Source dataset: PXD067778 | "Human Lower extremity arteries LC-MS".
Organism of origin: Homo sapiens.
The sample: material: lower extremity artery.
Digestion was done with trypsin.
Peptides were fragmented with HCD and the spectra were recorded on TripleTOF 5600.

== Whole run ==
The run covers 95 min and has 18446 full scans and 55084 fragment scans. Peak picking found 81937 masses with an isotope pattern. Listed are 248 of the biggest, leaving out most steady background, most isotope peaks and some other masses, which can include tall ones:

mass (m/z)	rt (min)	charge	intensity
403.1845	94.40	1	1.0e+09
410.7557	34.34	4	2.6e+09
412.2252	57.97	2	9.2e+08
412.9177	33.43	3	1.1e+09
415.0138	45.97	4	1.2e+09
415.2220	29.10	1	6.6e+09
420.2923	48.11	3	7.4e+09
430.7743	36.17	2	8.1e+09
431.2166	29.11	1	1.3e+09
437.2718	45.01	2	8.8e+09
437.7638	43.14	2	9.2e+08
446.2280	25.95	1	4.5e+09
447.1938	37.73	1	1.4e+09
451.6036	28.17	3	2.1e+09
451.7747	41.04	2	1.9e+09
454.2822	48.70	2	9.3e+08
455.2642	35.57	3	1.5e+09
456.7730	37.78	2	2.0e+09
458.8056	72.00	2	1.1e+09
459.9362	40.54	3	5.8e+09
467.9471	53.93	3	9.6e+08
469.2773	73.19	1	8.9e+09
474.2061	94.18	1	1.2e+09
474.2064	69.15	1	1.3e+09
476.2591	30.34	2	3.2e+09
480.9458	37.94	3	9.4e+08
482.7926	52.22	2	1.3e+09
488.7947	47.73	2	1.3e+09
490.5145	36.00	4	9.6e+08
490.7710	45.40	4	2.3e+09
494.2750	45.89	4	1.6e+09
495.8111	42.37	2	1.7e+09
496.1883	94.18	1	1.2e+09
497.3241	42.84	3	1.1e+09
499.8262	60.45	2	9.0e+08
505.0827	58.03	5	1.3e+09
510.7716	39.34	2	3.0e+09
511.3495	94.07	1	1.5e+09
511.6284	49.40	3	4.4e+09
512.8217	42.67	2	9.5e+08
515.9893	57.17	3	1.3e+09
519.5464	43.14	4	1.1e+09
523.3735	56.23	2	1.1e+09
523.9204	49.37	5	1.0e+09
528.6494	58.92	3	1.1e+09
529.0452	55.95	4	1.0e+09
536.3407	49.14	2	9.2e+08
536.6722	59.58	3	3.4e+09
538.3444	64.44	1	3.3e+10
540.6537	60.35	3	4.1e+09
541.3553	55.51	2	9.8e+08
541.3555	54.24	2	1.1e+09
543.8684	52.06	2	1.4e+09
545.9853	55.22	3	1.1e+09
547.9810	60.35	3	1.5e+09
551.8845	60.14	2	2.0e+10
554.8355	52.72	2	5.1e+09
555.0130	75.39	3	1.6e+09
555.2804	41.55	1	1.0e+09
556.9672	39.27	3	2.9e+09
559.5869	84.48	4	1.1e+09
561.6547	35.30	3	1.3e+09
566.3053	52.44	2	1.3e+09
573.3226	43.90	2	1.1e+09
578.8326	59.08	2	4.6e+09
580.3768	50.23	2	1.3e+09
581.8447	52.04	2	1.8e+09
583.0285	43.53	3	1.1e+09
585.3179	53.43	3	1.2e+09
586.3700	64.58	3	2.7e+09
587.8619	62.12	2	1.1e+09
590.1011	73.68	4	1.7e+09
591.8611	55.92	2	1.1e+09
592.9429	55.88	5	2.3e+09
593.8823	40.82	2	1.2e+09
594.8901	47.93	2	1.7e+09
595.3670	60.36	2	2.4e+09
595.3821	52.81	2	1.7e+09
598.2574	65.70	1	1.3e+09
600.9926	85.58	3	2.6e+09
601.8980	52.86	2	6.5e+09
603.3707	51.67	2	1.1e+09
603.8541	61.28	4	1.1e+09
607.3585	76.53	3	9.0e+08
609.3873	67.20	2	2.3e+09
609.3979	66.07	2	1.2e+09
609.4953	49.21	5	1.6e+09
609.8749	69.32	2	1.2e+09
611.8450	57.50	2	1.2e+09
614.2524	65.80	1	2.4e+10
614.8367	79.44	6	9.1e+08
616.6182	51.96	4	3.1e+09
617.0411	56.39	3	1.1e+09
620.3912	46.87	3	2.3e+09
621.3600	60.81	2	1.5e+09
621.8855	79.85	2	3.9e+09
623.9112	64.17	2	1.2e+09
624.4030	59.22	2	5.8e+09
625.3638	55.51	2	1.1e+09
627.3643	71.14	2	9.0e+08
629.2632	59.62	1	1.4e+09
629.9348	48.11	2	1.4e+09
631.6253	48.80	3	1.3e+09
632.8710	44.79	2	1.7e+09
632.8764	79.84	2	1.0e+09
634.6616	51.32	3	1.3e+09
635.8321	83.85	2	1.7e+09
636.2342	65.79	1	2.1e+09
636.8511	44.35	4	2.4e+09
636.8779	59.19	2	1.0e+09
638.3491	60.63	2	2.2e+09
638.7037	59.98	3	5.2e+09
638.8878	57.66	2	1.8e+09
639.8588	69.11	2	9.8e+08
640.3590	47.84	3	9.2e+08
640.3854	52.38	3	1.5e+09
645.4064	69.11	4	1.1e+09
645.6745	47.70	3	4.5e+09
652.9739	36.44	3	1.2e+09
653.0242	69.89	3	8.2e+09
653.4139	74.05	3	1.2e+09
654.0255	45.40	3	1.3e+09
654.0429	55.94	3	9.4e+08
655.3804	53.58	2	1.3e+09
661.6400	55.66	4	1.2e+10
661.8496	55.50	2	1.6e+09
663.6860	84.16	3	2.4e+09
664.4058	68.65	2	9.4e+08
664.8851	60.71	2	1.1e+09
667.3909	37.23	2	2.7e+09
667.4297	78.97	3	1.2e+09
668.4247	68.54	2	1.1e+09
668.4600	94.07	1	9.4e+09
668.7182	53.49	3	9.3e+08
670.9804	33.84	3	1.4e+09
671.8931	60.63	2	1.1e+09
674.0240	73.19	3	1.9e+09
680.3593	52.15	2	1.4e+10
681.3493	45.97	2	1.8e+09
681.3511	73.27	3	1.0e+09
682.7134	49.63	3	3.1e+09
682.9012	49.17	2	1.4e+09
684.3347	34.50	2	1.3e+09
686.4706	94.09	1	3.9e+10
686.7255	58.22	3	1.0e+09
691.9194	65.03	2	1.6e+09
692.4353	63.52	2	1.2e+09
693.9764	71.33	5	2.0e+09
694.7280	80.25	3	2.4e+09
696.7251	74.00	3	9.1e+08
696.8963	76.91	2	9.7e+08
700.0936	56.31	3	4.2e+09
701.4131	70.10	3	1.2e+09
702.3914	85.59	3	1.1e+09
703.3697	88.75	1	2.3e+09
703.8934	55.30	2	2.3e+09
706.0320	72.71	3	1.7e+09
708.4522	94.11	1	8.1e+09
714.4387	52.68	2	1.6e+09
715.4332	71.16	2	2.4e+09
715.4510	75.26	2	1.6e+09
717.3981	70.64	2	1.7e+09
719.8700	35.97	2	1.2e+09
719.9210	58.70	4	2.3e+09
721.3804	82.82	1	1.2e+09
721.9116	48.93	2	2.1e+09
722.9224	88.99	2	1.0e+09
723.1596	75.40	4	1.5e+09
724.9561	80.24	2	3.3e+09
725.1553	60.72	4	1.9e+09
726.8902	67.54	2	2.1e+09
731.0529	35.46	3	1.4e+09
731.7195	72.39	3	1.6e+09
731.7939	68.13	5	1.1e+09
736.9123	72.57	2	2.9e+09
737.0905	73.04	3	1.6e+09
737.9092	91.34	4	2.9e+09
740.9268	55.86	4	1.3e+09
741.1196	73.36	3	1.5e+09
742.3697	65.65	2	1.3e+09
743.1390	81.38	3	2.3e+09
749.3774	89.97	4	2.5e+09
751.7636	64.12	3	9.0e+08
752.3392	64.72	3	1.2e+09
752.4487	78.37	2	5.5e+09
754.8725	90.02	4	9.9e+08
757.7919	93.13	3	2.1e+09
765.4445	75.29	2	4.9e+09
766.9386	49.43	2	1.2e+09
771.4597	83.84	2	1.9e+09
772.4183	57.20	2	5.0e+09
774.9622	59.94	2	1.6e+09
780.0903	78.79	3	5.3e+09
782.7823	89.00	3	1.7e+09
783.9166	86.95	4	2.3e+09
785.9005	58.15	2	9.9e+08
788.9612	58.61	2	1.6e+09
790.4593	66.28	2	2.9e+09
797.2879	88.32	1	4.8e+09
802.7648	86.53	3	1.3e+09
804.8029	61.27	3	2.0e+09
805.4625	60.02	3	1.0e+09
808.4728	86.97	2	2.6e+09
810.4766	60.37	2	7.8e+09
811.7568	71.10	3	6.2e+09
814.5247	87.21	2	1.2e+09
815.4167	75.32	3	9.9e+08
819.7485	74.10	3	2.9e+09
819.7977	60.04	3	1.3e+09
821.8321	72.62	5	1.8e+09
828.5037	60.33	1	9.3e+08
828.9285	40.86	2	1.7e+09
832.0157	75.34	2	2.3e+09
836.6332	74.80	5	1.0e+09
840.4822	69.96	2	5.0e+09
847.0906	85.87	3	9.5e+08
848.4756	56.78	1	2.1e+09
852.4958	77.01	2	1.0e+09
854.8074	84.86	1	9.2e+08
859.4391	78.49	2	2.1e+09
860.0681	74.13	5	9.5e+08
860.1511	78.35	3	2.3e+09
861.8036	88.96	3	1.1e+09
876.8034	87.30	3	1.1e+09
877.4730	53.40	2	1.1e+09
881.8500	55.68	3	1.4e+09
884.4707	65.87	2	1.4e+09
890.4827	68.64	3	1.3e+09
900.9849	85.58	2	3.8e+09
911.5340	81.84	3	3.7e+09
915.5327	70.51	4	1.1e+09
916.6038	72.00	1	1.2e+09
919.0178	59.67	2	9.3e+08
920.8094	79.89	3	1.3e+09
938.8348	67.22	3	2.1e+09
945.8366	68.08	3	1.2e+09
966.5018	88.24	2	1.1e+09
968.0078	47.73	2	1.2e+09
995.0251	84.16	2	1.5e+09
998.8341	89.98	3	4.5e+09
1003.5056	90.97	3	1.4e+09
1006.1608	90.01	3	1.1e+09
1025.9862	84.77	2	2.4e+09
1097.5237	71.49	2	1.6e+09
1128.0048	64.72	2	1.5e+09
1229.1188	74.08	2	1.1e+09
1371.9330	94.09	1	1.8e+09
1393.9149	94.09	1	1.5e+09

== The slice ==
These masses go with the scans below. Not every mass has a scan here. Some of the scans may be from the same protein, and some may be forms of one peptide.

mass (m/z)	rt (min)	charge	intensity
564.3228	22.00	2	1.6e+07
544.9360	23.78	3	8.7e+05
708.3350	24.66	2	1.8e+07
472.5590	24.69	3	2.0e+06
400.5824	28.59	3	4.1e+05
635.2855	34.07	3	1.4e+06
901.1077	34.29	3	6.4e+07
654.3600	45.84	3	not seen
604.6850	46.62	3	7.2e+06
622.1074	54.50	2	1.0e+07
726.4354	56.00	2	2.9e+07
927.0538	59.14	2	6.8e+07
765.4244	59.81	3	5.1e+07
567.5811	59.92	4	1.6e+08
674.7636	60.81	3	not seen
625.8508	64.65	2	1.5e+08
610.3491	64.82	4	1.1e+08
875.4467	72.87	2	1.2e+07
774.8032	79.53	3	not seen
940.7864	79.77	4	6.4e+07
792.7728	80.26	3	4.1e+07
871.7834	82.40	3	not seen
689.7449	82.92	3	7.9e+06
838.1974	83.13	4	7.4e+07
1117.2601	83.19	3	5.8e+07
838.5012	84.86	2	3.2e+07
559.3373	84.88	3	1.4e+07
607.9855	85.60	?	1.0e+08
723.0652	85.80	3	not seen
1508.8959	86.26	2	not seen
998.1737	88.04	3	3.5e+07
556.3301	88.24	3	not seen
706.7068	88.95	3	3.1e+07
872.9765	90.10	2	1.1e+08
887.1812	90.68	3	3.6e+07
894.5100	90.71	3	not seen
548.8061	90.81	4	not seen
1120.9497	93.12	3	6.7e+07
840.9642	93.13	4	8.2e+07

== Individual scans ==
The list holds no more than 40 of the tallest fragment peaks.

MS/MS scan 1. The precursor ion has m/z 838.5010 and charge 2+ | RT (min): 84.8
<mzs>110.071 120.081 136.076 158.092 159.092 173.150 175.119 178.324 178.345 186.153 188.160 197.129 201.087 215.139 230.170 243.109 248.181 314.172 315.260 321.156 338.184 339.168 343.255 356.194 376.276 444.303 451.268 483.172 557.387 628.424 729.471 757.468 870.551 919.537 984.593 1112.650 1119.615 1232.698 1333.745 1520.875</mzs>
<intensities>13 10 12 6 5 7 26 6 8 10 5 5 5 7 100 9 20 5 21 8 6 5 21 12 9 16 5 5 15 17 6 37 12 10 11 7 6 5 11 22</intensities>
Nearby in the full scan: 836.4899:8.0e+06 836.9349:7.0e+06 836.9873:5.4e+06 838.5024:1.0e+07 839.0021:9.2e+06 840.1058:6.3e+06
Annotation: y1 = 175.12 | y2 = 338.18 | y3 = 451.27 | y7 = 919.54 | y9 = 1119.62 | y10 = 1232.70 | y11 = 1333.75 | b1 = 343.26 | b2 = 444.30 | b3 = 557.39 | b4 = 628.42 | b5 = 757.47 | b6 = 870.55 | b7 = 984.59 | b8 = 1112.65 | y1-NH3 = 158.09 | y2-NH3 = 321.16 | a1 = 315.26 | a5 = 729.47 | int(TL-H2O) = 197.13 | int(AE) = 201.09 | int(TL) = 215.14 | int(NQ) = 243.11 | int(LAE) = 314.17 | int(LNQ) = 356.19 | Imm-Y = 136.08 | whole tag = 230.17
Candidate: [TMT6plex]-LTLAELNQILYR (99%)
From: Glycogen debranching enzyme (AGL, P35573)

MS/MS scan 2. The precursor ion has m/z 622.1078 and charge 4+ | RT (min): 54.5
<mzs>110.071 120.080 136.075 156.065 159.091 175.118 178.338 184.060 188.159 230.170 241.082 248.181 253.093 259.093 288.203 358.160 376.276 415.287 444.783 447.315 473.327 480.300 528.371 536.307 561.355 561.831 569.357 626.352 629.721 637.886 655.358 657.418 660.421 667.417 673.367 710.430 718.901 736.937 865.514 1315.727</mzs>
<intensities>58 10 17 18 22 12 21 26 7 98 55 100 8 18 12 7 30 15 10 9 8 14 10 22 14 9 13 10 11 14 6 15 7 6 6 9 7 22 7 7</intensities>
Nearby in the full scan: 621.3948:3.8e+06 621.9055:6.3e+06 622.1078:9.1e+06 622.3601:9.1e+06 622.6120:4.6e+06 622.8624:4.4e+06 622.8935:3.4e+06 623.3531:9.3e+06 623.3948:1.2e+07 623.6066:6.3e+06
Annotation: -
Candidate: no confident match

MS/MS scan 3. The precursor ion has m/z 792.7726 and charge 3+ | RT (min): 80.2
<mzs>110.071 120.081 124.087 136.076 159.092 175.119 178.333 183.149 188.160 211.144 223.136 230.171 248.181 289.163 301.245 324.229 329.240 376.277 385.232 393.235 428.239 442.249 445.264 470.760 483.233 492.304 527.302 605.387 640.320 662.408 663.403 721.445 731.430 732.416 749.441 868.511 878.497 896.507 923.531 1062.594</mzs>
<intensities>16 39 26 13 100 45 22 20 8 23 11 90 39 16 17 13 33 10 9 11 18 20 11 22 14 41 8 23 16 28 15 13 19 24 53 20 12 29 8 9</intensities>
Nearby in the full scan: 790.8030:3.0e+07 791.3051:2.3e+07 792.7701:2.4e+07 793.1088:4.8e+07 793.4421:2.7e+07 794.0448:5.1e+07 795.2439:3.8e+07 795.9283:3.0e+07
Annotation: y1 = 175.12 | y3 = 445.26 | y3++ = 223.14 | b1 = 329.24 | b2 = 492.30 | b3 = 605.39 | b4 = 662.41 | b5 = 749.44 | b6 = 896.51 | y3-NH3 = 428.24 | y5-NH3 = 640.32 | b5-H2O = 731.43 | b6-H2O = 878.50 | a1 = 301.25 | a5 = 721.45 | a6 = 868.51 | int(PL-CO) = 183.15 | int(PL) = 211.14 | int(PLL) = 324.23 | int(PDNR) = 483.23 | Imm-F = 120.08 | Imm-Y = 136.08 | Imm-W = 159.09 | whole tag = 230.17
Candidate: [TMT6plex]-VYIGSFWSQPLLVPDNRR (90%)
From: EH domain-containing protein 2 (EHD2, Q9NZN4)

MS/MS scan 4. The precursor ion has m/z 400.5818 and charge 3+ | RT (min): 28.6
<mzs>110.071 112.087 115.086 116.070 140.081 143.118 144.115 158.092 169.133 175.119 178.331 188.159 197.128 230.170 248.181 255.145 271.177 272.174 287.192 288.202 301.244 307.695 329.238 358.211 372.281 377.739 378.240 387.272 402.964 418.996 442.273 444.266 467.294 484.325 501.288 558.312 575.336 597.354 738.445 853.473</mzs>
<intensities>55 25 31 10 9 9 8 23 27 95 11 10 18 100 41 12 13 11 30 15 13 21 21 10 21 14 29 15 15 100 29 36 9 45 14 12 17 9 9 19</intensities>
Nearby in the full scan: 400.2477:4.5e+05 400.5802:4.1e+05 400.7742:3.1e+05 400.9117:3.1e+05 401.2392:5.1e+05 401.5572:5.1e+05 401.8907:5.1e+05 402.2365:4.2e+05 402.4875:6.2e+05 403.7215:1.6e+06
Annotation: y1 = 175.12 | y2 = 288.20 | y3 = 387.27 | b1 = 329.24 | y1-NH3 = 158.09 | y2-NH3 = 271.18 | y8-NH3 = 853.47 | a1 = 301.24 | Imm-R-NH3 = 112.09 | whole tag = 230.17
Candidate: [TMT6plex]-VVGTPEVLR selected as M+1 (75%); [TMT6plex]-VVGTEPVLR selected as M+1 (15%)
From: EH domain-containing protein 2 (EHD2, Q9NZN4), if the peptide is right

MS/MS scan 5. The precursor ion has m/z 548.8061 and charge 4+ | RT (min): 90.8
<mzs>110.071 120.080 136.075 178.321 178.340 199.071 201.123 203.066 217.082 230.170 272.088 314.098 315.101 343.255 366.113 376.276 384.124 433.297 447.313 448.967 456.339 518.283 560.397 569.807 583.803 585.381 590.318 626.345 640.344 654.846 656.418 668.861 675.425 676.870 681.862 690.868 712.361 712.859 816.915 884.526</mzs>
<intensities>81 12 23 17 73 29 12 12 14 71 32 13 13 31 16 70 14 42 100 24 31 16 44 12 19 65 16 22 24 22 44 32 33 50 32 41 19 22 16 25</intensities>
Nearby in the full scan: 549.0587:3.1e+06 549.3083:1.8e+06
Annotation: y1 = 376.28 | y2 = 447.31 | y3 = 560.40 | y4 = 675.43 | y9++ = 654.85 | y10++ = 712.36 | b1 = 343.26 | b2 = 456.34 | b3 = 585.38 | b4 = 656.42 | b6 = 884.53 | b12++ = 816.92 | Imm-H = 110.07 | whole tag = 230.17 | y10++ isotope = 712.86
Candidate: [TMT6plex]-LLEALDEMLTHDIAK[TMT6plex] with a sodium ion in place of a proton (+21.982 Da) (unlocalised) (90%)
From: EH domain-containing protein 2 (EHD2, Q9NZN4)

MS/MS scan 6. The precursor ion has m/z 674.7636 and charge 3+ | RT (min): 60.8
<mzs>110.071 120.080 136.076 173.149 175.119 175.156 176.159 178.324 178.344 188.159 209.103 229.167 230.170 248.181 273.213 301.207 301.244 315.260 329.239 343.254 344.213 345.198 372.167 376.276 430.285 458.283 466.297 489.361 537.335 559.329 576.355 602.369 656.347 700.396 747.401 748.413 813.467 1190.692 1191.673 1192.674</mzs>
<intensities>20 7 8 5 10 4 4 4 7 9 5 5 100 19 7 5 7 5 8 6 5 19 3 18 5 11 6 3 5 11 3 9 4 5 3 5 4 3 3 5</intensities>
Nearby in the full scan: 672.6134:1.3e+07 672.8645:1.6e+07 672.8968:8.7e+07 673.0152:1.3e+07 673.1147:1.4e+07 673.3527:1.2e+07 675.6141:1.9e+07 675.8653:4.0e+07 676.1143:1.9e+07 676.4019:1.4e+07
Annotation: y1 = 376.28 | b1 = 329.24 | b2 = 466.30 | b3 = 537.34 | b4 = 700.40 | a1 = 301.24 | int(HAY) = 372.17 | Imm-H = 110.07 | Imm-Y = 136.08 | whole tag = 230.17
Candidate: [TMT6plex]-VHAYIISYLK[TMT6plex]K[TMT6plex] (98%)
From: EH domain-containing protein 2 (EHD2, Q9NZN4) (or a close relative)

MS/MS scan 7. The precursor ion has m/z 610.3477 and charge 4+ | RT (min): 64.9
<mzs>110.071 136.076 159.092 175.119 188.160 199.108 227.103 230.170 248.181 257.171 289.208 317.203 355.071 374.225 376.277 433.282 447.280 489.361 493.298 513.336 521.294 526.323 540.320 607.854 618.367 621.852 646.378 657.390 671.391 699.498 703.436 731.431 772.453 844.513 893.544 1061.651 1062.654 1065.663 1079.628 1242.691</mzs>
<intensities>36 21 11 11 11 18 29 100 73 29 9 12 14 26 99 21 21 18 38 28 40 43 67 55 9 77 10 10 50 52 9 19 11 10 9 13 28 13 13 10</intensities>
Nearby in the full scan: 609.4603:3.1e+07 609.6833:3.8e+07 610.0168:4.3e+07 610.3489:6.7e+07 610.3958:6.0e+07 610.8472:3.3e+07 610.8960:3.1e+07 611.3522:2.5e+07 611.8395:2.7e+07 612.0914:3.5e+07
Annotation: -
Candidate: none found

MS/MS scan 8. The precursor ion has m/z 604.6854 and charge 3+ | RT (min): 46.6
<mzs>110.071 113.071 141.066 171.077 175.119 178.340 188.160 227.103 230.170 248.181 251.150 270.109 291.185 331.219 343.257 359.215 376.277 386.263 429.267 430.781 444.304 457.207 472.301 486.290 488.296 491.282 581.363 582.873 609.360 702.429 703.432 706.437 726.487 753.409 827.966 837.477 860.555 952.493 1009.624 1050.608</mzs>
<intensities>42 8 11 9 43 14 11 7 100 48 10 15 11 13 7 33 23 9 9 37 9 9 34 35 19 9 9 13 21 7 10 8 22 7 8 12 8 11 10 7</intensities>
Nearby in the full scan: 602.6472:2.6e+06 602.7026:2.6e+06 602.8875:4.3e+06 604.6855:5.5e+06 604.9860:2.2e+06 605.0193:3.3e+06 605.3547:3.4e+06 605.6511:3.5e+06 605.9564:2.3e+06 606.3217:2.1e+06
Annotation: y1 = 175.12 | y5 = 860.56 | y5++ = 430.78 | y6++ = 488.30 | b1 = 359.22 | b2 = 472.30 | b3 = 609.36 | b5 = 837.48 | b6 = 952.49 | a1 = 331.22 | a2 = 444.30 | a3 = 581.36 | Imm-H = 110.07 | whole tag = 230.17
Candidate: [TMT6plex]-ELHLDN[Deamidated]NK[TMT6plex]LTR (99%)
From: Decorin (DCN, P07585)

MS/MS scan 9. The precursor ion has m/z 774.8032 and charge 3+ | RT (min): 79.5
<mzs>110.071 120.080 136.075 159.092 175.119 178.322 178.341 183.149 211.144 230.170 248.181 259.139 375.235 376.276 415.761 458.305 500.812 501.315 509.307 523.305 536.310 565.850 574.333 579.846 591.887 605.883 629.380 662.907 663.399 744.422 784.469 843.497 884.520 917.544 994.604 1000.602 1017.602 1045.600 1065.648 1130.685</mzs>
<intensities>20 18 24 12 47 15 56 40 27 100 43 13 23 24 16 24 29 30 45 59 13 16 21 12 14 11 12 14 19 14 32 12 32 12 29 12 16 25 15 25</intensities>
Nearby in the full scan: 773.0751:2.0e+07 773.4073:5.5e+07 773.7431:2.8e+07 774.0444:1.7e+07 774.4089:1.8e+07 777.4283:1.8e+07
Annotation: y1 = 175.12 | y6 = 574.33 | y8 = 784.47 | y10 = 994.60 | y11 = 1065.65 | b6 = 917.54 | b7 = 1045.60 | b7++ = 523.31 | b8++ = 579.85 | b9++ = 629.38 | b4-NH3 = 744.42 | b5-NH3 = 843.50 | a7 = 1017.60 | Imm-F = 120.08 | whole tag = 230.17
Candidate: [TMT6plex]-VREFVGQLVAPLPLGTGALR (90%)
From: von Willebrand factor A domain-containing protein 1 (VWA1, Q6PCB0)

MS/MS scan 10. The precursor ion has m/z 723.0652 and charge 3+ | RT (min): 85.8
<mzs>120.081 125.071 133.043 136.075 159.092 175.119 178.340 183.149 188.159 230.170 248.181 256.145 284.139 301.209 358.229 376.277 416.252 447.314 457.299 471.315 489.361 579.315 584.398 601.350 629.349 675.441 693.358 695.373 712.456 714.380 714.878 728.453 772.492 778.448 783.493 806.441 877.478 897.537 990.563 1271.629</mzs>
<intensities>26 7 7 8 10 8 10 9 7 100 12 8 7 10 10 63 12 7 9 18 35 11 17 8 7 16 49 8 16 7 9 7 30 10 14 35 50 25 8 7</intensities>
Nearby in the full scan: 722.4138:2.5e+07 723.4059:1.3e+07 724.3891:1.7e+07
Annotation: y1 = 376.28 | y2 = 489.36 | y3 = 675.44 | y4 = 772.49 | b1 = 416.25 | b2 = 579.32 | b3 = 693.36 | b4 = 806.44 | b5 = 877.48 | b6 = 990.56 | a4 = 778.45 | int(PW-CO) = 256.15 | int(PW) = 284.14 | Imm-C(cam) = 133.04 | Imm-Y = 136.08 | Imm-W = 159.09 | whole tag = 230.17
Candidate: [TMT6plex]-WYNLAIGSTC[Carbamidomethyl]PWLK[TMT6plex] (99%)
From: Protein AMBP (AMBP, P02760)

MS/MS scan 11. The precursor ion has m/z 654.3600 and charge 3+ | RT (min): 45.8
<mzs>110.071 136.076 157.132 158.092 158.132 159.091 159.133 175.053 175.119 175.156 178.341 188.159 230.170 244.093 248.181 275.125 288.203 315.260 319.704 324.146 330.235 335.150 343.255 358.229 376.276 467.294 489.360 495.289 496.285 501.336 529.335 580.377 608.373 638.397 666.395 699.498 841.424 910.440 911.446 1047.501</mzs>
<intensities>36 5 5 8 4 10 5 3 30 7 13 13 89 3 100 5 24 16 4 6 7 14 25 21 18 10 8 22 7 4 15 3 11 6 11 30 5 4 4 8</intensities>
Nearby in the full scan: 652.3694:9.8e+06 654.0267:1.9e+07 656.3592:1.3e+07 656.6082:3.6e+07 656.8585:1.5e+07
Annotation: -
Candidate: no confident match

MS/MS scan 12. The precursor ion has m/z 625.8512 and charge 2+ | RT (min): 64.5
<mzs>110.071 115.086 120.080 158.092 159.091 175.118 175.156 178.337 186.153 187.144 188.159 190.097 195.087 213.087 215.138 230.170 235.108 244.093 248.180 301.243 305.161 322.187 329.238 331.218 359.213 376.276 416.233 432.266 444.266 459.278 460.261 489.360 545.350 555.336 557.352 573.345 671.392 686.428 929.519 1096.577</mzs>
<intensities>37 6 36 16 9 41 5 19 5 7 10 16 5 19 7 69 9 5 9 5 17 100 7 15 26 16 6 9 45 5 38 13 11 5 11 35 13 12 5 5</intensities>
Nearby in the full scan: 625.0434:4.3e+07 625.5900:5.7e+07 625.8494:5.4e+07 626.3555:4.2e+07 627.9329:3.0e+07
Annotation: y1 = 175.12 | y2 = 322.19 | b1 = 359.21 | b2 = 460.26 | b3 = 573.35 | b4 = 686.43 | b6 = 929.52 | y1-NH3 = 158.09 | y2-NH3 = 305.16 | b3-H2O = 555.34 | a1 = 331.22 | a2 = 432.27 | a3 = 545.35 | int(TL-CO) = 187.14 | int(TL) = 215.14 | int(QD) = 244.09 | Imm-F = 120.08 | whole tag = 230.17
Candidate: [TMT6plex]-ETLLQDFR (99%)
From: Protein AMBP (AMBP, P02760)

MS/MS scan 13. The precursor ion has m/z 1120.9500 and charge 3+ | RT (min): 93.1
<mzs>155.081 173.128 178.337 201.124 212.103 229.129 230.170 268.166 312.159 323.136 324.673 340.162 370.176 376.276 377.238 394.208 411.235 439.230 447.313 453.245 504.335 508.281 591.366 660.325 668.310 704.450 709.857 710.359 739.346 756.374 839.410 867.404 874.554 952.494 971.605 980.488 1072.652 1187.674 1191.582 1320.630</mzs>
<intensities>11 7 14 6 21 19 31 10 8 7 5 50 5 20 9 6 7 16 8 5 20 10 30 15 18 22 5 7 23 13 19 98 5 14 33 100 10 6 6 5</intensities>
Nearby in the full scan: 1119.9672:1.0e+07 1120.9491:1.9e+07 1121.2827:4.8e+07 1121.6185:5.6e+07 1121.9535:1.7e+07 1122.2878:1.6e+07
Annotation: y1 = 376.28 | y2 = 447.31 | y3 = 504.34 | y4 = 591.37 | y5 = 704.45 | y7 = 874.55 | y8 = 971.61 | y9 = 1072.65 | y10 = 1187.67 | b1 = 377.24 | b2 = 508.28 | b3 = 668.31 | b4 = 739.35 | b5 = 867.40 | b6 = 980.49 | b8 = 1191.58 | a5 = 839.41 | a6 = 952.49 | int(PG) = 155.08 | int(SI-CO) = 173.13 | int(SI) = 201.12 | int(PN) = 212.10 | int(PGI) = 268.17 | int(PNQ) = 340.16 | int(PNQV) = 439.23 | int(QLPN) = 453.25 | whole tag = 230.17
Candidate: [TMT6plex]-FMC[Carbamidomethyl]AQLPNQVLESISIIDTPGILSGAK[TMT6plex] (99%)
From: EH domain-containing protein 2 (EHD2, Q9NZN4)

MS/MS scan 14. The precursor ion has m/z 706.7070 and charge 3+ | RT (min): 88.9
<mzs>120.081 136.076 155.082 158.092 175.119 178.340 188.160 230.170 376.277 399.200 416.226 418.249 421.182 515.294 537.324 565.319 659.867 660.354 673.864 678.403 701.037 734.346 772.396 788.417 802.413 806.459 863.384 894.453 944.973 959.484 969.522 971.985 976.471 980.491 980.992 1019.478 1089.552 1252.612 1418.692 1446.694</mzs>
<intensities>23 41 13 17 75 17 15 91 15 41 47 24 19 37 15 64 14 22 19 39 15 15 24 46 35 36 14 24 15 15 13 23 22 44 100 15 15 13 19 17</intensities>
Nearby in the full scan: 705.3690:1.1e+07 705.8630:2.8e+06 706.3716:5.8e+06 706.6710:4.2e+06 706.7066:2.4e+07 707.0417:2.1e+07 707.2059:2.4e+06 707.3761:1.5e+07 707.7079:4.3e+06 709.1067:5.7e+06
Annotation: y1 = 175.12 | y4 = 416.23 | y5 = 515.29 | y7 = 772.40 | y15++ = 894.45 | b2 = 418.25 | b3 = 565.32 | b4 = 678.40 | b5 = 806.46 | b6 = 969.52 | y1-NH3 = 158.09 | y4-NH3 = 399.20 | y9-NH3 = 1019.48 | a3 = 537.32 | parent-NH3+++ = 701.04 | int(PG) = 155.08 | Imm-F = 120.08 | Imm-Y = 136.08 | whole tag = 230.17
Candidate: [TMT6plex]-TSFIQYLLEQEVPGSR with a sodium ion in place of a proton (+21.982 Da); the site is not settled (90%)
From: EH domain-containing protein 2 (EHD2, Q9NZN4)

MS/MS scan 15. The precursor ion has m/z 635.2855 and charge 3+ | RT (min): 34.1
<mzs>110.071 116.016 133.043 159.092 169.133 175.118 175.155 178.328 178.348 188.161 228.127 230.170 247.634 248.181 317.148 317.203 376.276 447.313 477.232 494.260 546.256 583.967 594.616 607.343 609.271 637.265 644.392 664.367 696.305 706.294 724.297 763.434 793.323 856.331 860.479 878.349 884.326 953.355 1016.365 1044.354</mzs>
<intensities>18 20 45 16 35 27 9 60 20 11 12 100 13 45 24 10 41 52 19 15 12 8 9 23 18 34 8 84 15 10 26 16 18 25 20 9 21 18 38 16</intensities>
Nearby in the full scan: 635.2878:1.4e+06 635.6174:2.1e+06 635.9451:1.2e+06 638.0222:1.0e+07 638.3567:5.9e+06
Annotation: y1 = 376.28 | y2 = 447.31 | y3 = 607.34 | y4 = 664.37 | y5 = 763.43 | y6 = 860.48 | b1 = 317.20 | b2 = 477.23 | b3 = 637.27 | b4 = 724.30 | b5 = 884.33 | b6 = 1044.35 | a3 = 609.27 | a4 = 696.31 | a5 = 856.33 | a6 = 1016.37 | Imm-C(cam) = 133.04 | whole tag = 230.17
Candidate: [TMT6plex]-SC[Carbamidomethyl]C[Carbamidomethyl]SC[Carbamidomethyl]C[Carbamidomethyl]PVGC[Carbamidomethyl]AK[TMT6plex] (99%)
From: Metallothionein-2 (MT2A, P02795) (or a close relative)

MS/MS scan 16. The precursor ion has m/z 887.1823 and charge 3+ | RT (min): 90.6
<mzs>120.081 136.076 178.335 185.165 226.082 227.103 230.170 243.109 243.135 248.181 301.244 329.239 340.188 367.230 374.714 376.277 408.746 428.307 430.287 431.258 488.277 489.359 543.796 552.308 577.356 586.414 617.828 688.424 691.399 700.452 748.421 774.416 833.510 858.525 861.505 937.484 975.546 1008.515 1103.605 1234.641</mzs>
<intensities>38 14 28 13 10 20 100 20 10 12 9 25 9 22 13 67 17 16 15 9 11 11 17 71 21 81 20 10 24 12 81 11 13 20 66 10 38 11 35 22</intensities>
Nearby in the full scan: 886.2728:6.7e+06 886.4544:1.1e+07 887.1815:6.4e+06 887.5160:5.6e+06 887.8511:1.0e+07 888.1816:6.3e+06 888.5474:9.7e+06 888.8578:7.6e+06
Annotation: y1 = 376.28 | y2 = 489.36 | y3 = 586.41 | y4 = 700.45 | y6 = 858.53 | b1 = 329.24 | b2 = 430.29 | b3 = 577.36 | b4 = 691.40 | b5 = 748.42 | b6 = 861.51 | b7 = 975.55 | b8 = 1103.61 | b9 = 1234.64 | a1 = 301.24 | a6 = 833.51 | int(NQ) = 243.11 | int(IE) = 243.14 | Imm-F = 120.08 | whole tag = 230.17
Candidate: [TMT6plex]-VTFNGLNQMIVIELGTNPLK[TMT6plex] (99%)
From: Decorin (DCN, P07585)

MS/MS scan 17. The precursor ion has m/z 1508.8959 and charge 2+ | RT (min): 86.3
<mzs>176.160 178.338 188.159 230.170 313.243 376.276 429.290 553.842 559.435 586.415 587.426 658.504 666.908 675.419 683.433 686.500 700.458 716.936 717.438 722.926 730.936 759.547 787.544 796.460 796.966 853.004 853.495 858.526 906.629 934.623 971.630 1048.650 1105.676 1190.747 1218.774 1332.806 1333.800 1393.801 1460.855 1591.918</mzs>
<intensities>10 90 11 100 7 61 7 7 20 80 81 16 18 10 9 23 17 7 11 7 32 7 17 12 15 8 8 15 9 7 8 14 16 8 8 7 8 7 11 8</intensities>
Against scan 16, the neutral mass is about 357.25 Da heavier. Recurring here: that scan's y1, y3, y4 and y6. Moved by the same mass: that scan's b1 to 686.50 (b2 here), b2 to 787.54 (b3 here), b3 to 934.62 (b4 here), b4 to 1048.65 (b5 here), b5 to 1105.68 (b6 here).
Annotation: y1 = 376.28 | y3 = 586.42 | y4 = 700.46 | y6 = 858.53 | b1 = 587.43 | b2 = 686.50 | b3 = 787.54 | b4 = 934.62 | b5 = 1048.65 | b6 = 1105.68 | b7 = 1218.77 | b8 = 1332.81 | b9 = 1460.86 | b10 = 1591.92 | b10++ = 796.46 | b11++ = 853.00 | y4-NH3 = 683.43 | a1 = 559.44 | a2 = 658.50 | a3 = 759.55 | whole tag = 230.17 | b10++ isotope = 796.97 | b8 isotope = 1333.80
Candidate: [TMT6plex]-K[TMT6plex]VTFNGLNQMIVIELGTNPLK[TMT6plex] (99%)
From: Decorin (DCN, P07585)

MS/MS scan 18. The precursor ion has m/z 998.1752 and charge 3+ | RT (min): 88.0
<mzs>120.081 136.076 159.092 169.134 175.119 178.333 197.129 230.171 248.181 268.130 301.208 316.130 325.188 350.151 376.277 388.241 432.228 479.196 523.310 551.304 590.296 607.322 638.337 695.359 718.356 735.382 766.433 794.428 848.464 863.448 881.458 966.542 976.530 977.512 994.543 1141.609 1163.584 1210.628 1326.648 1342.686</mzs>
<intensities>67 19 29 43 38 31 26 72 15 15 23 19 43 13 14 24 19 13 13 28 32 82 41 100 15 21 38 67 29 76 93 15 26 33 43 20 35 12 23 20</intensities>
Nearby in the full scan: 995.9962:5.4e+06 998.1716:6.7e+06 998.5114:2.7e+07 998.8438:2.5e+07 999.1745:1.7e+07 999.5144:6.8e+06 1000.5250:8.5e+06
Annotation: y1 = 175.12 | y5 = 607.32 | y6 = 735.38 | y7 = 848.46 | y8 = 977.51 | y9 = 1163.58 | y10 = 1326.65 | b1 = 301.21 | b2 = 388.24 | b3 = 551.30 | b4 = 638.34 | b5 = 695.36 | b6 = 794.43 | b7 = 881.46 | b8 = 994.54 | b9 = 1141.61 | b11 = 1342.69 | y5-NH3 = 590.30 | y6-NH3 = 718.36 | b7-H2O = 863.45 | b8-H2O = 976.53 | b10-H2O = 1210.63 | a3 = 523.31 | a6 = 766.43 | int(PV-CO) = 169.13 | int(PV) = 197.13 | int(WE) = 316.13 | int(PVQ) = 325.19 | int(YW) = 350.15 | int(YWE) = 479.20 | Imm-F = 120.08 | Imm-Y = 136.08 | Imm-W = 159.09 | whole tag = 230.17
Candidate: [TMT6plex]-ASYSGVSLFSNPVQYWEIQPSTFR (99%)
From: Decorin (DCN, P07585)

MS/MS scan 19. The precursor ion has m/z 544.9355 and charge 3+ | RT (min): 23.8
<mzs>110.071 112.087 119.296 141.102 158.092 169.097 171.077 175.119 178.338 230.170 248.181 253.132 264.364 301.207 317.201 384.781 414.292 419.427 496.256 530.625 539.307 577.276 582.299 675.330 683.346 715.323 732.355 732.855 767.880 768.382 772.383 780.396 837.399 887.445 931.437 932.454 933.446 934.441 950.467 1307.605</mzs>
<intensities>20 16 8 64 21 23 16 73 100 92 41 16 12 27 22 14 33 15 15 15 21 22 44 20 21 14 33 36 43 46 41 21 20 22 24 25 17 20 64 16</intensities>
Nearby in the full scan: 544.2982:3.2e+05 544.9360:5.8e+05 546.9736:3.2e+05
Annotation: -
Candidate: no confident match

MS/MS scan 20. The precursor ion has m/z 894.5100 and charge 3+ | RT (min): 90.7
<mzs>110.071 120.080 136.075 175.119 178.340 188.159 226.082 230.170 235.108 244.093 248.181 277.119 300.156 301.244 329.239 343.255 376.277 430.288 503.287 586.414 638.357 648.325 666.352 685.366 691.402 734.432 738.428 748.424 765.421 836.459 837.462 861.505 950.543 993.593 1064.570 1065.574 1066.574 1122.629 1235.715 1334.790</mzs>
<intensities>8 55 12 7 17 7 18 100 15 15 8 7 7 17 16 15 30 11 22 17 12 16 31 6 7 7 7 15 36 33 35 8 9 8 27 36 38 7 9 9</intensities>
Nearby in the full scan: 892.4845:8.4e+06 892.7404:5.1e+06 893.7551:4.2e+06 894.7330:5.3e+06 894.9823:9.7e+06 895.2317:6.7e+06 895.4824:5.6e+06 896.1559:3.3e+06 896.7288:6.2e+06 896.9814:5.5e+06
Relative to scan 16, this peptide measures about 21.98 Da heavier. Shared peaks include scan 16's b1, b2, b4, b5, b6, y1 and y3.
Annotation: y1 = 376.28 | y3 = 586.41 | y8 = 1122.63 | y9 = 1235.72 | y10 = 1334.79 | b1 = 329.24 | b2 = 430.29 | b4 = 691.40 | b5 = 748.42 | b6 = 861.51 | a1 = 301.24 | Imm-F = 120.08 | whole tag = 230.17
Candidate: [TMT6plex]-VTFNGLNQMIVIELGTNPLK[TMT6plex] plus a sodium ion in place of a proton (+21.982 Da), site not determined (90%)
From: Decorin (DCN, P07585)

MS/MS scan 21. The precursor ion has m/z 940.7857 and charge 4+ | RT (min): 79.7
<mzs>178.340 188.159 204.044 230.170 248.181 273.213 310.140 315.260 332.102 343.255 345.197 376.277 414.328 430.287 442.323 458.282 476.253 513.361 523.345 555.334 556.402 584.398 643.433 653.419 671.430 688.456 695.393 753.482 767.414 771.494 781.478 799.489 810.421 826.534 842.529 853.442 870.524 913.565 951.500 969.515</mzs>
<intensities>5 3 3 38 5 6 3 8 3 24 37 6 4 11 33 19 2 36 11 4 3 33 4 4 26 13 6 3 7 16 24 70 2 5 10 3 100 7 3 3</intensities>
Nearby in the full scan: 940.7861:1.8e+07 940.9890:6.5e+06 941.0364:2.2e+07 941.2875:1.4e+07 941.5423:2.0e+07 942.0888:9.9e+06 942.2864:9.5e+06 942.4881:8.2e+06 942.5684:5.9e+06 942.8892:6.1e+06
Annotation: y1 = 376.28 | y2 = 523.35 | y4 = 695.39 | y5 = 810.42 | b1 = 345.20 | b2 = 458.28 | b3 = 555.33 | b5 = 767.41 | b7 = 969.52 | b7-H2O = 951.50 | a2 = 430.29 | whole tag = 230.17
Candidate: [TMT6plex]-DLPPDTTLLDLQNNK[TMT6plex]ITEIK[TMT6plex]DGDFK[TMT6plex] (90%)
From: Decorin (DCN, P07585)

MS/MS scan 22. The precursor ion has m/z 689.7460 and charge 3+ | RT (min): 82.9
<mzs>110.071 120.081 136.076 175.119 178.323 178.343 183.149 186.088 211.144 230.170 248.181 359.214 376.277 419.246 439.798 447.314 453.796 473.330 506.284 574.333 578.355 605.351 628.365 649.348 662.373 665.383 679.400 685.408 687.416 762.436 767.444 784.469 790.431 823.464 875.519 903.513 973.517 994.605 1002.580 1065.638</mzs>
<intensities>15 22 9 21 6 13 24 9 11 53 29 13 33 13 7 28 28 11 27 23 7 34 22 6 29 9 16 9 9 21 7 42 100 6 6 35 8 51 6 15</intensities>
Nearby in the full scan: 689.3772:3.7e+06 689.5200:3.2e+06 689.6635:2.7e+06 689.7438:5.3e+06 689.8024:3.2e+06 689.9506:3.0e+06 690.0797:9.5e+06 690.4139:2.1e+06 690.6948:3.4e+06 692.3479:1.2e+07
Compared with scan 9, this peptide measures about 255.17 Da lighter. Shared peaks include scan 9's y1, y6, y8, y10 and y11. Moved by the same mass: scan 9's b6 to 662.37 (b4 here), b7 to 790.43 (b5 here).
Annotation: y1 = 175.12 | y6 = 574.33 | y7 = 687.42 | y8 = 784.47 | y10 = 994.61 | y11 = 1065.64 | b1 = 359.21 | b2 = 506.28 | b3 = 605.35 | b4 = 662.37 | b5 = 790.43 | b6 = 903.51 | b7 = 1002.58 | y8-NH3 = 767.44 | a5 = 762.44 | a6 = 875.52 | int(PL-CO) = 183.15 | int(GQ) = 186.09 | int(PL) = 211.14 | Imm-F = 120.08 | whole tag = 230.17
Candidate: [TMT6plex]-EFVGQLVAPLPLGTGALR (99%)
From: von Willebrand factor A domain-containing protein 1 (VWA1, Q6PCB0)

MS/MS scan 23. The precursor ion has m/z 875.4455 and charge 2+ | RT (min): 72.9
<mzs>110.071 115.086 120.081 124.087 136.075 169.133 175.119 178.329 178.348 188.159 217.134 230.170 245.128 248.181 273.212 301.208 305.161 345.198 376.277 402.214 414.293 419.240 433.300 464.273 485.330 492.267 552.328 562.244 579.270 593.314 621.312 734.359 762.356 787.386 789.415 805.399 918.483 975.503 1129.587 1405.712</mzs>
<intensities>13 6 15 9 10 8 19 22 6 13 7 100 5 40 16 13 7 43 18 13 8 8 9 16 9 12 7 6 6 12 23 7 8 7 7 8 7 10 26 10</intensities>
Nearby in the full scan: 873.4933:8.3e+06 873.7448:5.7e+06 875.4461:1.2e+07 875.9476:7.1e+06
Annotation: y1 = 175.12 | y3 = 419.24 | y4 = 579.27 | y10 = 1129.59 | y12 = 1405.71 | b1 = 345.20 | b2 = 492.27 | b3 = 621.31 | b5 = 805.40 | b6 = 918.48 | b7 = 975.50 | y2-NH3 = 305.16 | y3-NH3 = 402.21 | y4-NH3 = 562.24 | b5-H2O = 787.39 | a2 = 464.27 | a3 = 593.31 | int(PF-CO) = 217.13 | int(PF) = 245.13 | Imm-F = 120.08 | whole tag = 230.17
Candidate: [TMT6plex]-DFEPSLGPVC[Carbamidomethyl]PFR (99%)
From: Decorin (DCN, P07585)

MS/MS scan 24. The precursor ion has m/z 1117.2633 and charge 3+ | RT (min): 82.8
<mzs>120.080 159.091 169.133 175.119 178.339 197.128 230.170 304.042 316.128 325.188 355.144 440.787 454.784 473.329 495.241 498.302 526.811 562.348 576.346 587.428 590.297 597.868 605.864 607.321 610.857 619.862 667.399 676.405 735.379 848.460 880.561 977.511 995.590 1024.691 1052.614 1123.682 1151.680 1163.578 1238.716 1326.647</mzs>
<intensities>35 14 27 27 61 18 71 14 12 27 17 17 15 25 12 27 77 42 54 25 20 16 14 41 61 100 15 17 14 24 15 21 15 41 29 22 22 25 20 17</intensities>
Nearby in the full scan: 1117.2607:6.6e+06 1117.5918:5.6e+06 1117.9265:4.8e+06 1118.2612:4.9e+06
Against scan 18, this peptide measures about 357.26 Da heavier. Shared peaks include that scan's y1, y5, y6, y7, y8, y9 and y10. Shifted by that mass: scan 18's b4 to 995.59 (b5 here), b5 to 1052.61 (b6 here), b6 to 1151.68 (b7 here), b7 to 1238.72 (b8 here).
Annotation: y1 = 175.12 | y5 = 607.32 | y6 = 735.38 | y7 = 848.46 | y8 = 977.51 | y9 = 1163.58 | y10 = 1326.65 | b1 = 587.43 | b4++ = 454.78 | b5 = 995.59 | b5++ = 498.30 | b6 = 1052.61 | b6++ = 526.81 | b7 = 1151.68 | b7++ = 576.35 | b8 = 1238.72 | b8++ = 619.86 | b9++ = 676.41 | y5-NH3 = 590.30 | b8-H2O++ = 610.86 | b9-H2O++ = 667.40 | a7 = 1123.68 | int(PV-CO) = 169.13 | int(PV) = 197.13 | int(WE) = 316.13 | int(PVQ) = 325.19 | Imm-F = 120.08 | Imm-W = 159.09 | whole tag = 230.17
Candidate: [TMT6plex]-K[TMT6plex]ASYSGVSLFSNPVQYWEIQPSTFR (99%)
From: Decorin (DCN, P07585)

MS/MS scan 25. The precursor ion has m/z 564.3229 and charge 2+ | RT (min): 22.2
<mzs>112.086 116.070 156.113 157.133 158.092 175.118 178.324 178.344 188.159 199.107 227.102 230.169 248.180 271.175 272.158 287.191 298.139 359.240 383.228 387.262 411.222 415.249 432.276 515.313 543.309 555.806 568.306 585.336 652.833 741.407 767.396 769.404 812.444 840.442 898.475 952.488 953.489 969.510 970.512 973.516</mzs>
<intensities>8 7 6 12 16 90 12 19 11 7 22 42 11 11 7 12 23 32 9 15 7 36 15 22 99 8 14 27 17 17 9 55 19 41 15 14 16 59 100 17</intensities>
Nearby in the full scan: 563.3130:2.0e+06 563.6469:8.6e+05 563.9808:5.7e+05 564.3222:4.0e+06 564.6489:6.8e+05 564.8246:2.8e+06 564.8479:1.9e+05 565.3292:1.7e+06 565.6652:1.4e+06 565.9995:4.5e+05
Annotation: y1 = 175.12 | y3 = 359.24 | y5 = 585.34 | b1 = 287.19 | b2 = 415.25 | b3 = 543.31 | b5 = 769.40 | b6 = 840.44 | y1-NH3 = 158.09 | y2-NH3 = 271.18 | y5-NH3 = 568.31 | a3 = 515.31 | a5 = 741.41 | a6 = 812.44 | parent-NH3++ = 555.81 | int(PE-CO) = 199.11 | int(PE) = 227.10 | int(PEA) = 298.14 | int(PEAI) = 411.22 | Imm-R-NH3 = 112.09 | whole tag = 230.17
Candidate: [TMT6plex]-GQQPEAIR (99%)
From: EH domain-containing protein 2 (EHD2, Q9NZN4)

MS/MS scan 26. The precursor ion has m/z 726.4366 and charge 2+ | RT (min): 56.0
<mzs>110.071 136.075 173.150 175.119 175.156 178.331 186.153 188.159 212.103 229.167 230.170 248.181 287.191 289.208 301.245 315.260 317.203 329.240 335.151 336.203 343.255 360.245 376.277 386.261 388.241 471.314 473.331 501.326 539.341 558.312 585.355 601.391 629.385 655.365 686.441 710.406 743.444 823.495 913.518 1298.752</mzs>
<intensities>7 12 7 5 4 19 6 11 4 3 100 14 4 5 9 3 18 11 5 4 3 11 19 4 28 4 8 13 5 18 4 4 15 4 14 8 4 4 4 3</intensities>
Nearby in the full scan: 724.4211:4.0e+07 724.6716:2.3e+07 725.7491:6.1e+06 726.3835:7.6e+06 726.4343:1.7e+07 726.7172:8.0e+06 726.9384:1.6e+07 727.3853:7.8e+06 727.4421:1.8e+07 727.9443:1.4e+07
Annotation: y1 = 376.28 | y2 = 539.34 | y4 = 710.41 | y5 = 823.50 | b1 = 317.20 | b2 = 388.24 | b3 = 501.33 | b4 = 629.39 | a1 = 289.21 | a2 = 360.25 | a3 = 473.33 | a4 = 601.39 | Imm-Y = 136.08 | whole tag = 230.17
Candidate: [TMT6plex]-SAIQLGNYK[TMT6plex] (99%)
From: Decorin (DCN, P07585)

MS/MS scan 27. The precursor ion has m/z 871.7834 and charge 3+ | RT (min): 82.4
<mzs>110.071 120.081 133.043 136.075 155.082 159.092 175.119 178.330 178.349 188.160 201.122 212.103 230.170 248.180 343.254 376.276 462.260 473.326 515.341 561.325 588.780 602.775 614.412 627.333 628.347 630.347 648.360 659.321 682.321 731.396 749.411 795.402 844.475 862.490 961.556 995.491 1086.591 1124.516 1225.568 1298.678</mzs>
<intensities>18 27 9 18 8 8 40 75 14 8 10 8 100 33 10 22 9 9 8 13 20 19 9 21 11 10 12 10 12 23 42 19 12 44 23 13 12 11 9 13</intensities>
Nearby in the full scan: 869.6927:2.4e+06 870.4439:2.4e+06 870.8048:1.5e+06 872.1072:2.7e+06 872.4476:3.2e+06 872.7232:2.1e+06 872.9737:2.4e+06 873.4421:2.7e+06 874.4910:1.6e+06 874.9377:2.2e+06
Annotation: y1 = 175.12 | y6 = 682.32 | y7 = 795.40 | y9 = 995.49 | y10 = 1124.52 | y11 = 1225.57 | b2 = 462.26 | b3 = 561.33 | b4 = 648.36 | b5 = 749.41 | b6 = 862.49 | b7 = 961.56 | b4-H2O = 630.35 | b5-H2O = 731.40 | b6-H2O = 844.48 | whole tag = 230.17
Candidate: [TMT6plex]-MTVSTLVLGEGATEAEISMTSTR (99%)
From: Protein AMBP (AMBP, P02760)

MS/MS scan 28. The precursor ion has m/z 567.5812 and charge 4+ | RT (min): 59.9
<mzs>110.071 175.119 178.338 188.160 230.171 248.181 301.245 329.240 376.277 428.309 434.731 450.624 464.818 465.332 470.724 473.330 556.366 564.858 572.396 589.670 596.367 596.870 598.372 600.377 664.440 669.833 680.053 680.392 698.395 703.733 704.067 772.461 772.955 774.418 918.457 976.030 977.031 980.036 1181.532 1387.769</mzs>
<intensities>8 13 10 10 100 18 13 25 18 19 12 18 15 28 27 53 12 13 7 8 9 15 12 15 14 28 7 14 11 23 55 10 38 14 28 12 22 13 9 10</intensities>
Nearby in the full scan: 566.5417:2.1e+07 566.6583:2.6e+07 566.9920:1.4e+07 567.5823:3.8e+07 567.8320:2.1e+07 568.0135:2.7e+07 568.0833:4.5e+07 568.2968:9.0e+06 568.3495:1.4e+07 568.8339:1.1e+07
Annotation: y1 = 376.28 | y2 = 473.33 | y3 = 572.40 | y4++ = 465.33 | y8++ = 664.44 | b1 = 329.24 | b2 = 428.31 | b3 = 556.37 | a1 = 301.25 | whole tag = 230.17
Candidate: [TMT6plex]-VVQC[Carbamidomethyl]SDLGLDK[TMT6plex]VPK[TMT6plex], carrying a sodium ion in place of a proton (+21.982 Da) at an undetermined site (90%)
From: Decorin (DCN, P07585)

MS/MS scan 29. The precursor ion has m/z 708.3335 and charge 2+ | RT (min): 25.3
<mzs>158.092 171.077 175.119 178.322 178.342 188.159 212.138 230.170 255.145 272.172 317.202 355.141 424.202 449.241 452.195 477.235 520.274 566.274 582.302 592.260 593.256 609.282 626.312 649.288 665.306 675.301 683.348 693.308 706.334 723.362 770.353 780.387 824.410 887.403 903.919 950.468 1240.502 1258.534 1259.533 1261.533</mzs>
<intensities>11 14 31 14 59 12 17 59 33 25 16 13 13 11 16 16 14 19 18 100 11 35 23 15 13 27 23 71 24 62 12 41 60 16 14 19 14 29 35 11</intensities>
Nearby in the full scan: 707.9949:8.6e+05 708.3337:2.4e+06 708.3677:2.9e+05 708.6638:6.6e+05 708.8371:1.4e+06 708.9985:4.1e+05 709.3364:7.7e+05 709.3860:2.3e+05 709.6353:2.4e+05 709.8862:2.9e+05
Annotation: y1 = 175.12 | y2 = 272.17 | y5 = 626.31 | y6 = 723.36 | y7 = 824.41 | b1 = 317.20 | b2 = 477.24 | b3 = 592.26 | b4 = 693.31 | y1-NH3 = 158.09 | y2-NH3 = 255.15 | y5-NH3 = 609.28 | y6-NH3 = 706.33 | b4-H2O = 675.30 | a2 = 449.24 | int(PPC[Carbamidomethyl]) = 355.14 | int(PPPC[Carbamidomethyl]) = 452.20 | whole tag = 230.17
Candidate: [TMT6plex]-SC[Carbamidomethyl]DTPPPC[Carbamidomethyl]PR (99%)
From: Immunoglobulin heavy constant gamma 3 (IGHG3, P01860)

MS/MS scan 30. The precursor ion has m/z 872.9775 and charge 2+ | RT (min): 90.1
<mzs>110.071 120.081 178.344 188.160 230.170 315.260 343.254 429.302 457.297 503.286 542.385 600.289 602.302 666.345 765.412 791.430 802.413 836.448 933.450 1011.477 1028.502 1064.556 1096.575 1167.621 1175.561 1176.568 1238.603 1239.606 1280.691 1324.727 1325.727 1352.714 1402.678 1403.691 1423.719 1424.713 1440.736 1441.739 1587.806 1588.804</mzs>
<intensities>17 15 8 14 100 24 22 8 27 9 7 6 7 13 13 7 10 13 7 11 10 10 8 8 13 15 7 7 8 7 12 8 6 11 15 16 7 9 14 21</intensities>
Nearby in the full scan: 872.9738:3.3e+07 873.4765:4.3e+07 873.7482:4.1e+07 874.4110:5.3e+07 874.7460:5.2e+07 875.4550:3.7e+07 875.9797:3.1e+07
Annotation: y8 = 1175.56 | y10 = 1402.68 | b1 = 343.25 | b2 = 457.30 | b7-H2O = 1064.56 | a1 = 315.26 | a2 = 429.30 | a3 = 542.39 | Imm-F = 120.08 | whole tag = 230.17 | y8 isotope = 1176.57
Candidate: [TMT6plex]-INLYDSFEASK[TMT6plex] (90%)
From: Glutamate receptor ionotropic, kainate 2 (GRIK2, Q13002)

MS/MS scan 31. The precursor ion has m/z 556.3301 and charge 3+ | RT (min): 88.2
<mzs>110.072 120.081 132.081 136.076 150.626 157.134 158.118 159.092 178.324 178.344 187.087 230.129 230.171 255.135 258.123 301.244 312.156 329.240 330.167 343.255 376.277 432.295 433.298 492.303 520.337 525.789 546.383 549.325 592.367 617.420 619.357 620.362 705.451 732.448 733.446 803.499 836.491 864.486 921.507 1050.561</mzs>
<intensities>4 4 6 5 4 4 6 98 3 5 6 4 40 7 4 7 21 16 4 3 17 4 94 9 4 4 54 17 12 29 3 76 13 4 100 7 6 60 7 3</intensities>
Annotation: y1 = 376.28 | y2 = 433.30 | y3 = 546.38 | y4 = 617.42 | y5 = 803.50 | b1 = 329.24 | b2 = 492.30 | b3 = 549.33 | b4 = 620.36 | b5 = 733.45 | b6 = 864.49 | b7 = 1050.56 | a1 = 301.24 | a4 = 592.37 | a5 = 705.45 | a6 = 836.49 | int(WA-CO) = 230.13 | int(WA) = 258.12 | Imm-Y = 136.08 | Imm-W = 159.09 | whole tag = 230.17
Candidate: [TMT6plex]-VYGALMWALGK[TMT6plex] (99%)
From: EH domain-containing protein 2 (EHD2, Q9NZN4)

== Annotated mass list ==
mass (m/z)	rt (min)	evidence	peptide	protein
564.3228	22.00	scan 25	[TMT6plex]-GQQPEAIR	EHD2
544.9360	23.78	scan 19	unknown	-
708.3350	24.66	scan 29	[TMT6plex]-SC[Carbamidomethyl]DTPPPC[Carbamidomethyl]PR	IGHG3
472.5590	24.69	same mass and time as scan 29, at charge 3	[TMT6plex]-SC[Carbamidomethyl]DTPPPC[Carbamidomethyl]PR	IGHG3
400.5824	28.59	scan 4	[TMT6plex]-VVGTPEVLR selected as M+1 (uncertain)	EHD2, if the peptide is right
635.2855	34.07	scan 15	[TMT6plex]-SC[Carbamidomethyl]C[Carbamidomethyl]SC[Carbamidomethyl]C[Carbamidomethyl]PVGC[Carbamidomethyl]AK[TMT6plex]	MT2A (or a close relative)
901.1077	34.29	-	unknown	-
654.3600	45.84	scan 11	unknown	-
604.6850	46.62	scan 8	[TMT6plex]-ELHLDN[Deamidated]NK[TMT6plex]LTR	DCN
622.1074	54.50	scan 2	unknown	-
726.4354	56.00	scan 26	[TMT6plex]-SAIQLGNYK[TMT6plex]	DCN
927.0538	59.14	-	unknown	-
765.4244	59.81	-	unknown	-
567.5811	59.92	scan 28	[TMT6plex]-VVQC[Carbamidomethyl]SDLGLDK[TMT6plex]VPK[TMT6plex], carrying a sodium ion in place of a proton (+21.982 Da) at an undetermined site	DCN
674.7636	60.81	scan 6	[TMT6plex]-VHAYIISYLK[TMT6plex]K[TMT6plex]	EHD2 (or a close relative)
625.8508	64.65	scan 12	[TMT6plex]-ETLLQDFR	AMBP
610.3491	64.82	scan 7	unknown	-
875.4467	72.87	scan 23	[TMT6plex]-DFEPSLGPVC[Carbamidomethyl]PFR	DCN
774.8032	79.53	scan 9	[TMT6plex]-VREFVGQLVAPLPLGTGALR	VWA1
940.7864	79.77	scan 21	[TMT6plex]-DLPPDTTLLDLQNNK[TMT6plex]ITEIK[TMT6plex]DGDFK[TMT6plex]	DCN
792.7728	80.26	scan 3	[TMT6plex]-VYIGSFWSQPLLVPDNRR	EHD2
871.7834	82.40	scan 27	[TMT6plex]-MTVSTLVLGEGATEAEISMTSTR	AMBP
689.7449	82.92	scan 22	[TMT6plex]-EFVGQLVAPLPLGTGALR	VWA1
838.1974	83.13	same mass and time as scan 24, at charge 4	[TMT6plex]-K[TMT6plex]ASYSGVSLFSNPVQYWEIQPSTFR	DCN
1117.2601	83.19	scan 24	[TMT6plex]-K[TMT6plex]ASYSGVSLFSNPVQYWEIQPSTFR	DCN
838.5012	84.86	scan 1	[TMT6plex]-LTLAELNQILYR	AGL
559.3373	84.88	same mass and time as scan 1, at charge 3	[TMT6plex]-LTLAELNQILYR	AGL
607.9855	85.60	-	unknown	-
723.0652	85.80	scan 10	[TMT6plex]-WYNLAIGSTC[Carbamidomethyl]PWLK[TMT6plex]	AMBP
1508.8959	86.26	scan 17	[TMT6plex]-K[TMT6plex]VTFNGLNQMIVIELGTNPLK[TMT6plex]	DCN
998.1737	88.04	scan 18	[TMT6plex]-ASYSGVSLFSNPVQYWEIQPSTFR	DCN
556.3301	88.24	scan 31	[TMT6plex]-VYGALMWALGK[TMT6plex]	EHD2
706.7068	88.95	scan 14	[TMT6plex]-TSFIQYLLEQEVPGSR plus a sodium ion in place of a proton (+21.982 Da), site not determined	EHD2
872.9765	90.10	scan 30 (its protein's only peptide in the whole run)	[TMT6plex]-INLYDSFEASK[TMT6plex]	GRIK2 (rests on one peptide)
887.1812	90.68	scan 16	[TMT6plex]-VTFNGLNQMIVIELGTNPLK[TMT6plex]	DCN
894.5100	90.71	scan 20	[TMT6plex]-VTFNGLNQMIVIELGTNPLK[TMT6plex] with a sodium ion in place of a proton (+21.982 Da); the site is not settled	DCN
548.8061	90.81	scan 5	[TMT6plex]-LLEALDEMLTHDIAK[TMT6plex] and a sodium ion in place of a proton (+21.982 Da), position not fixed by the fragments	EHD2
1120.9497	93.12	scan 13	[TMT6plex]-FMC[Carbamidomethyl]AQLPNQVLESISIIDTPGILSGAK[TMT6plex]	EHD2
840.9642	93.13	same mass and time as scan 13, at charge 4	[TMT6plex]-FMC[Carbamidomethyl]AQLPNQVLESISIIDTPGILSGAK[TMT6plex]	EHD2

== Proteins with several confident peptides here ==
- Scans 3, 5, 6, 13, 14, 25 and 31: 7 peptides of EH domain-containing protein 2 (EHD2, Q9NZN4). These scans cover residues 12-19, 72-87, 136-162, 232-242, 252-269, 306-316 and 378-392 of its 543 residues. 1 of the peptides could also come from a close relative. Scan 4 may belong here too.
- Scans 8, 16, 17, 18, 20, 21, 23, 24, 26 and 28: 9 peptides of Decorin (DCN, P07585). These scans cover residues 45-57, 64-102, 167-187, 273-283, 321-345 and 351-359 of its 359 residues.
- Scans 9 and 22: 2 peptides of von Willebrand factor A domain-containing protein 1 (VWA1, Q6PCB0). These scans cover residues 53-72 of its 445 residues.
- Scans 10, 12 and 27: 3 peptides of Protein AMBP (AMBP, P02760). These scans cover residues 44-57, 63-85 and 159-166 of its 352 residues.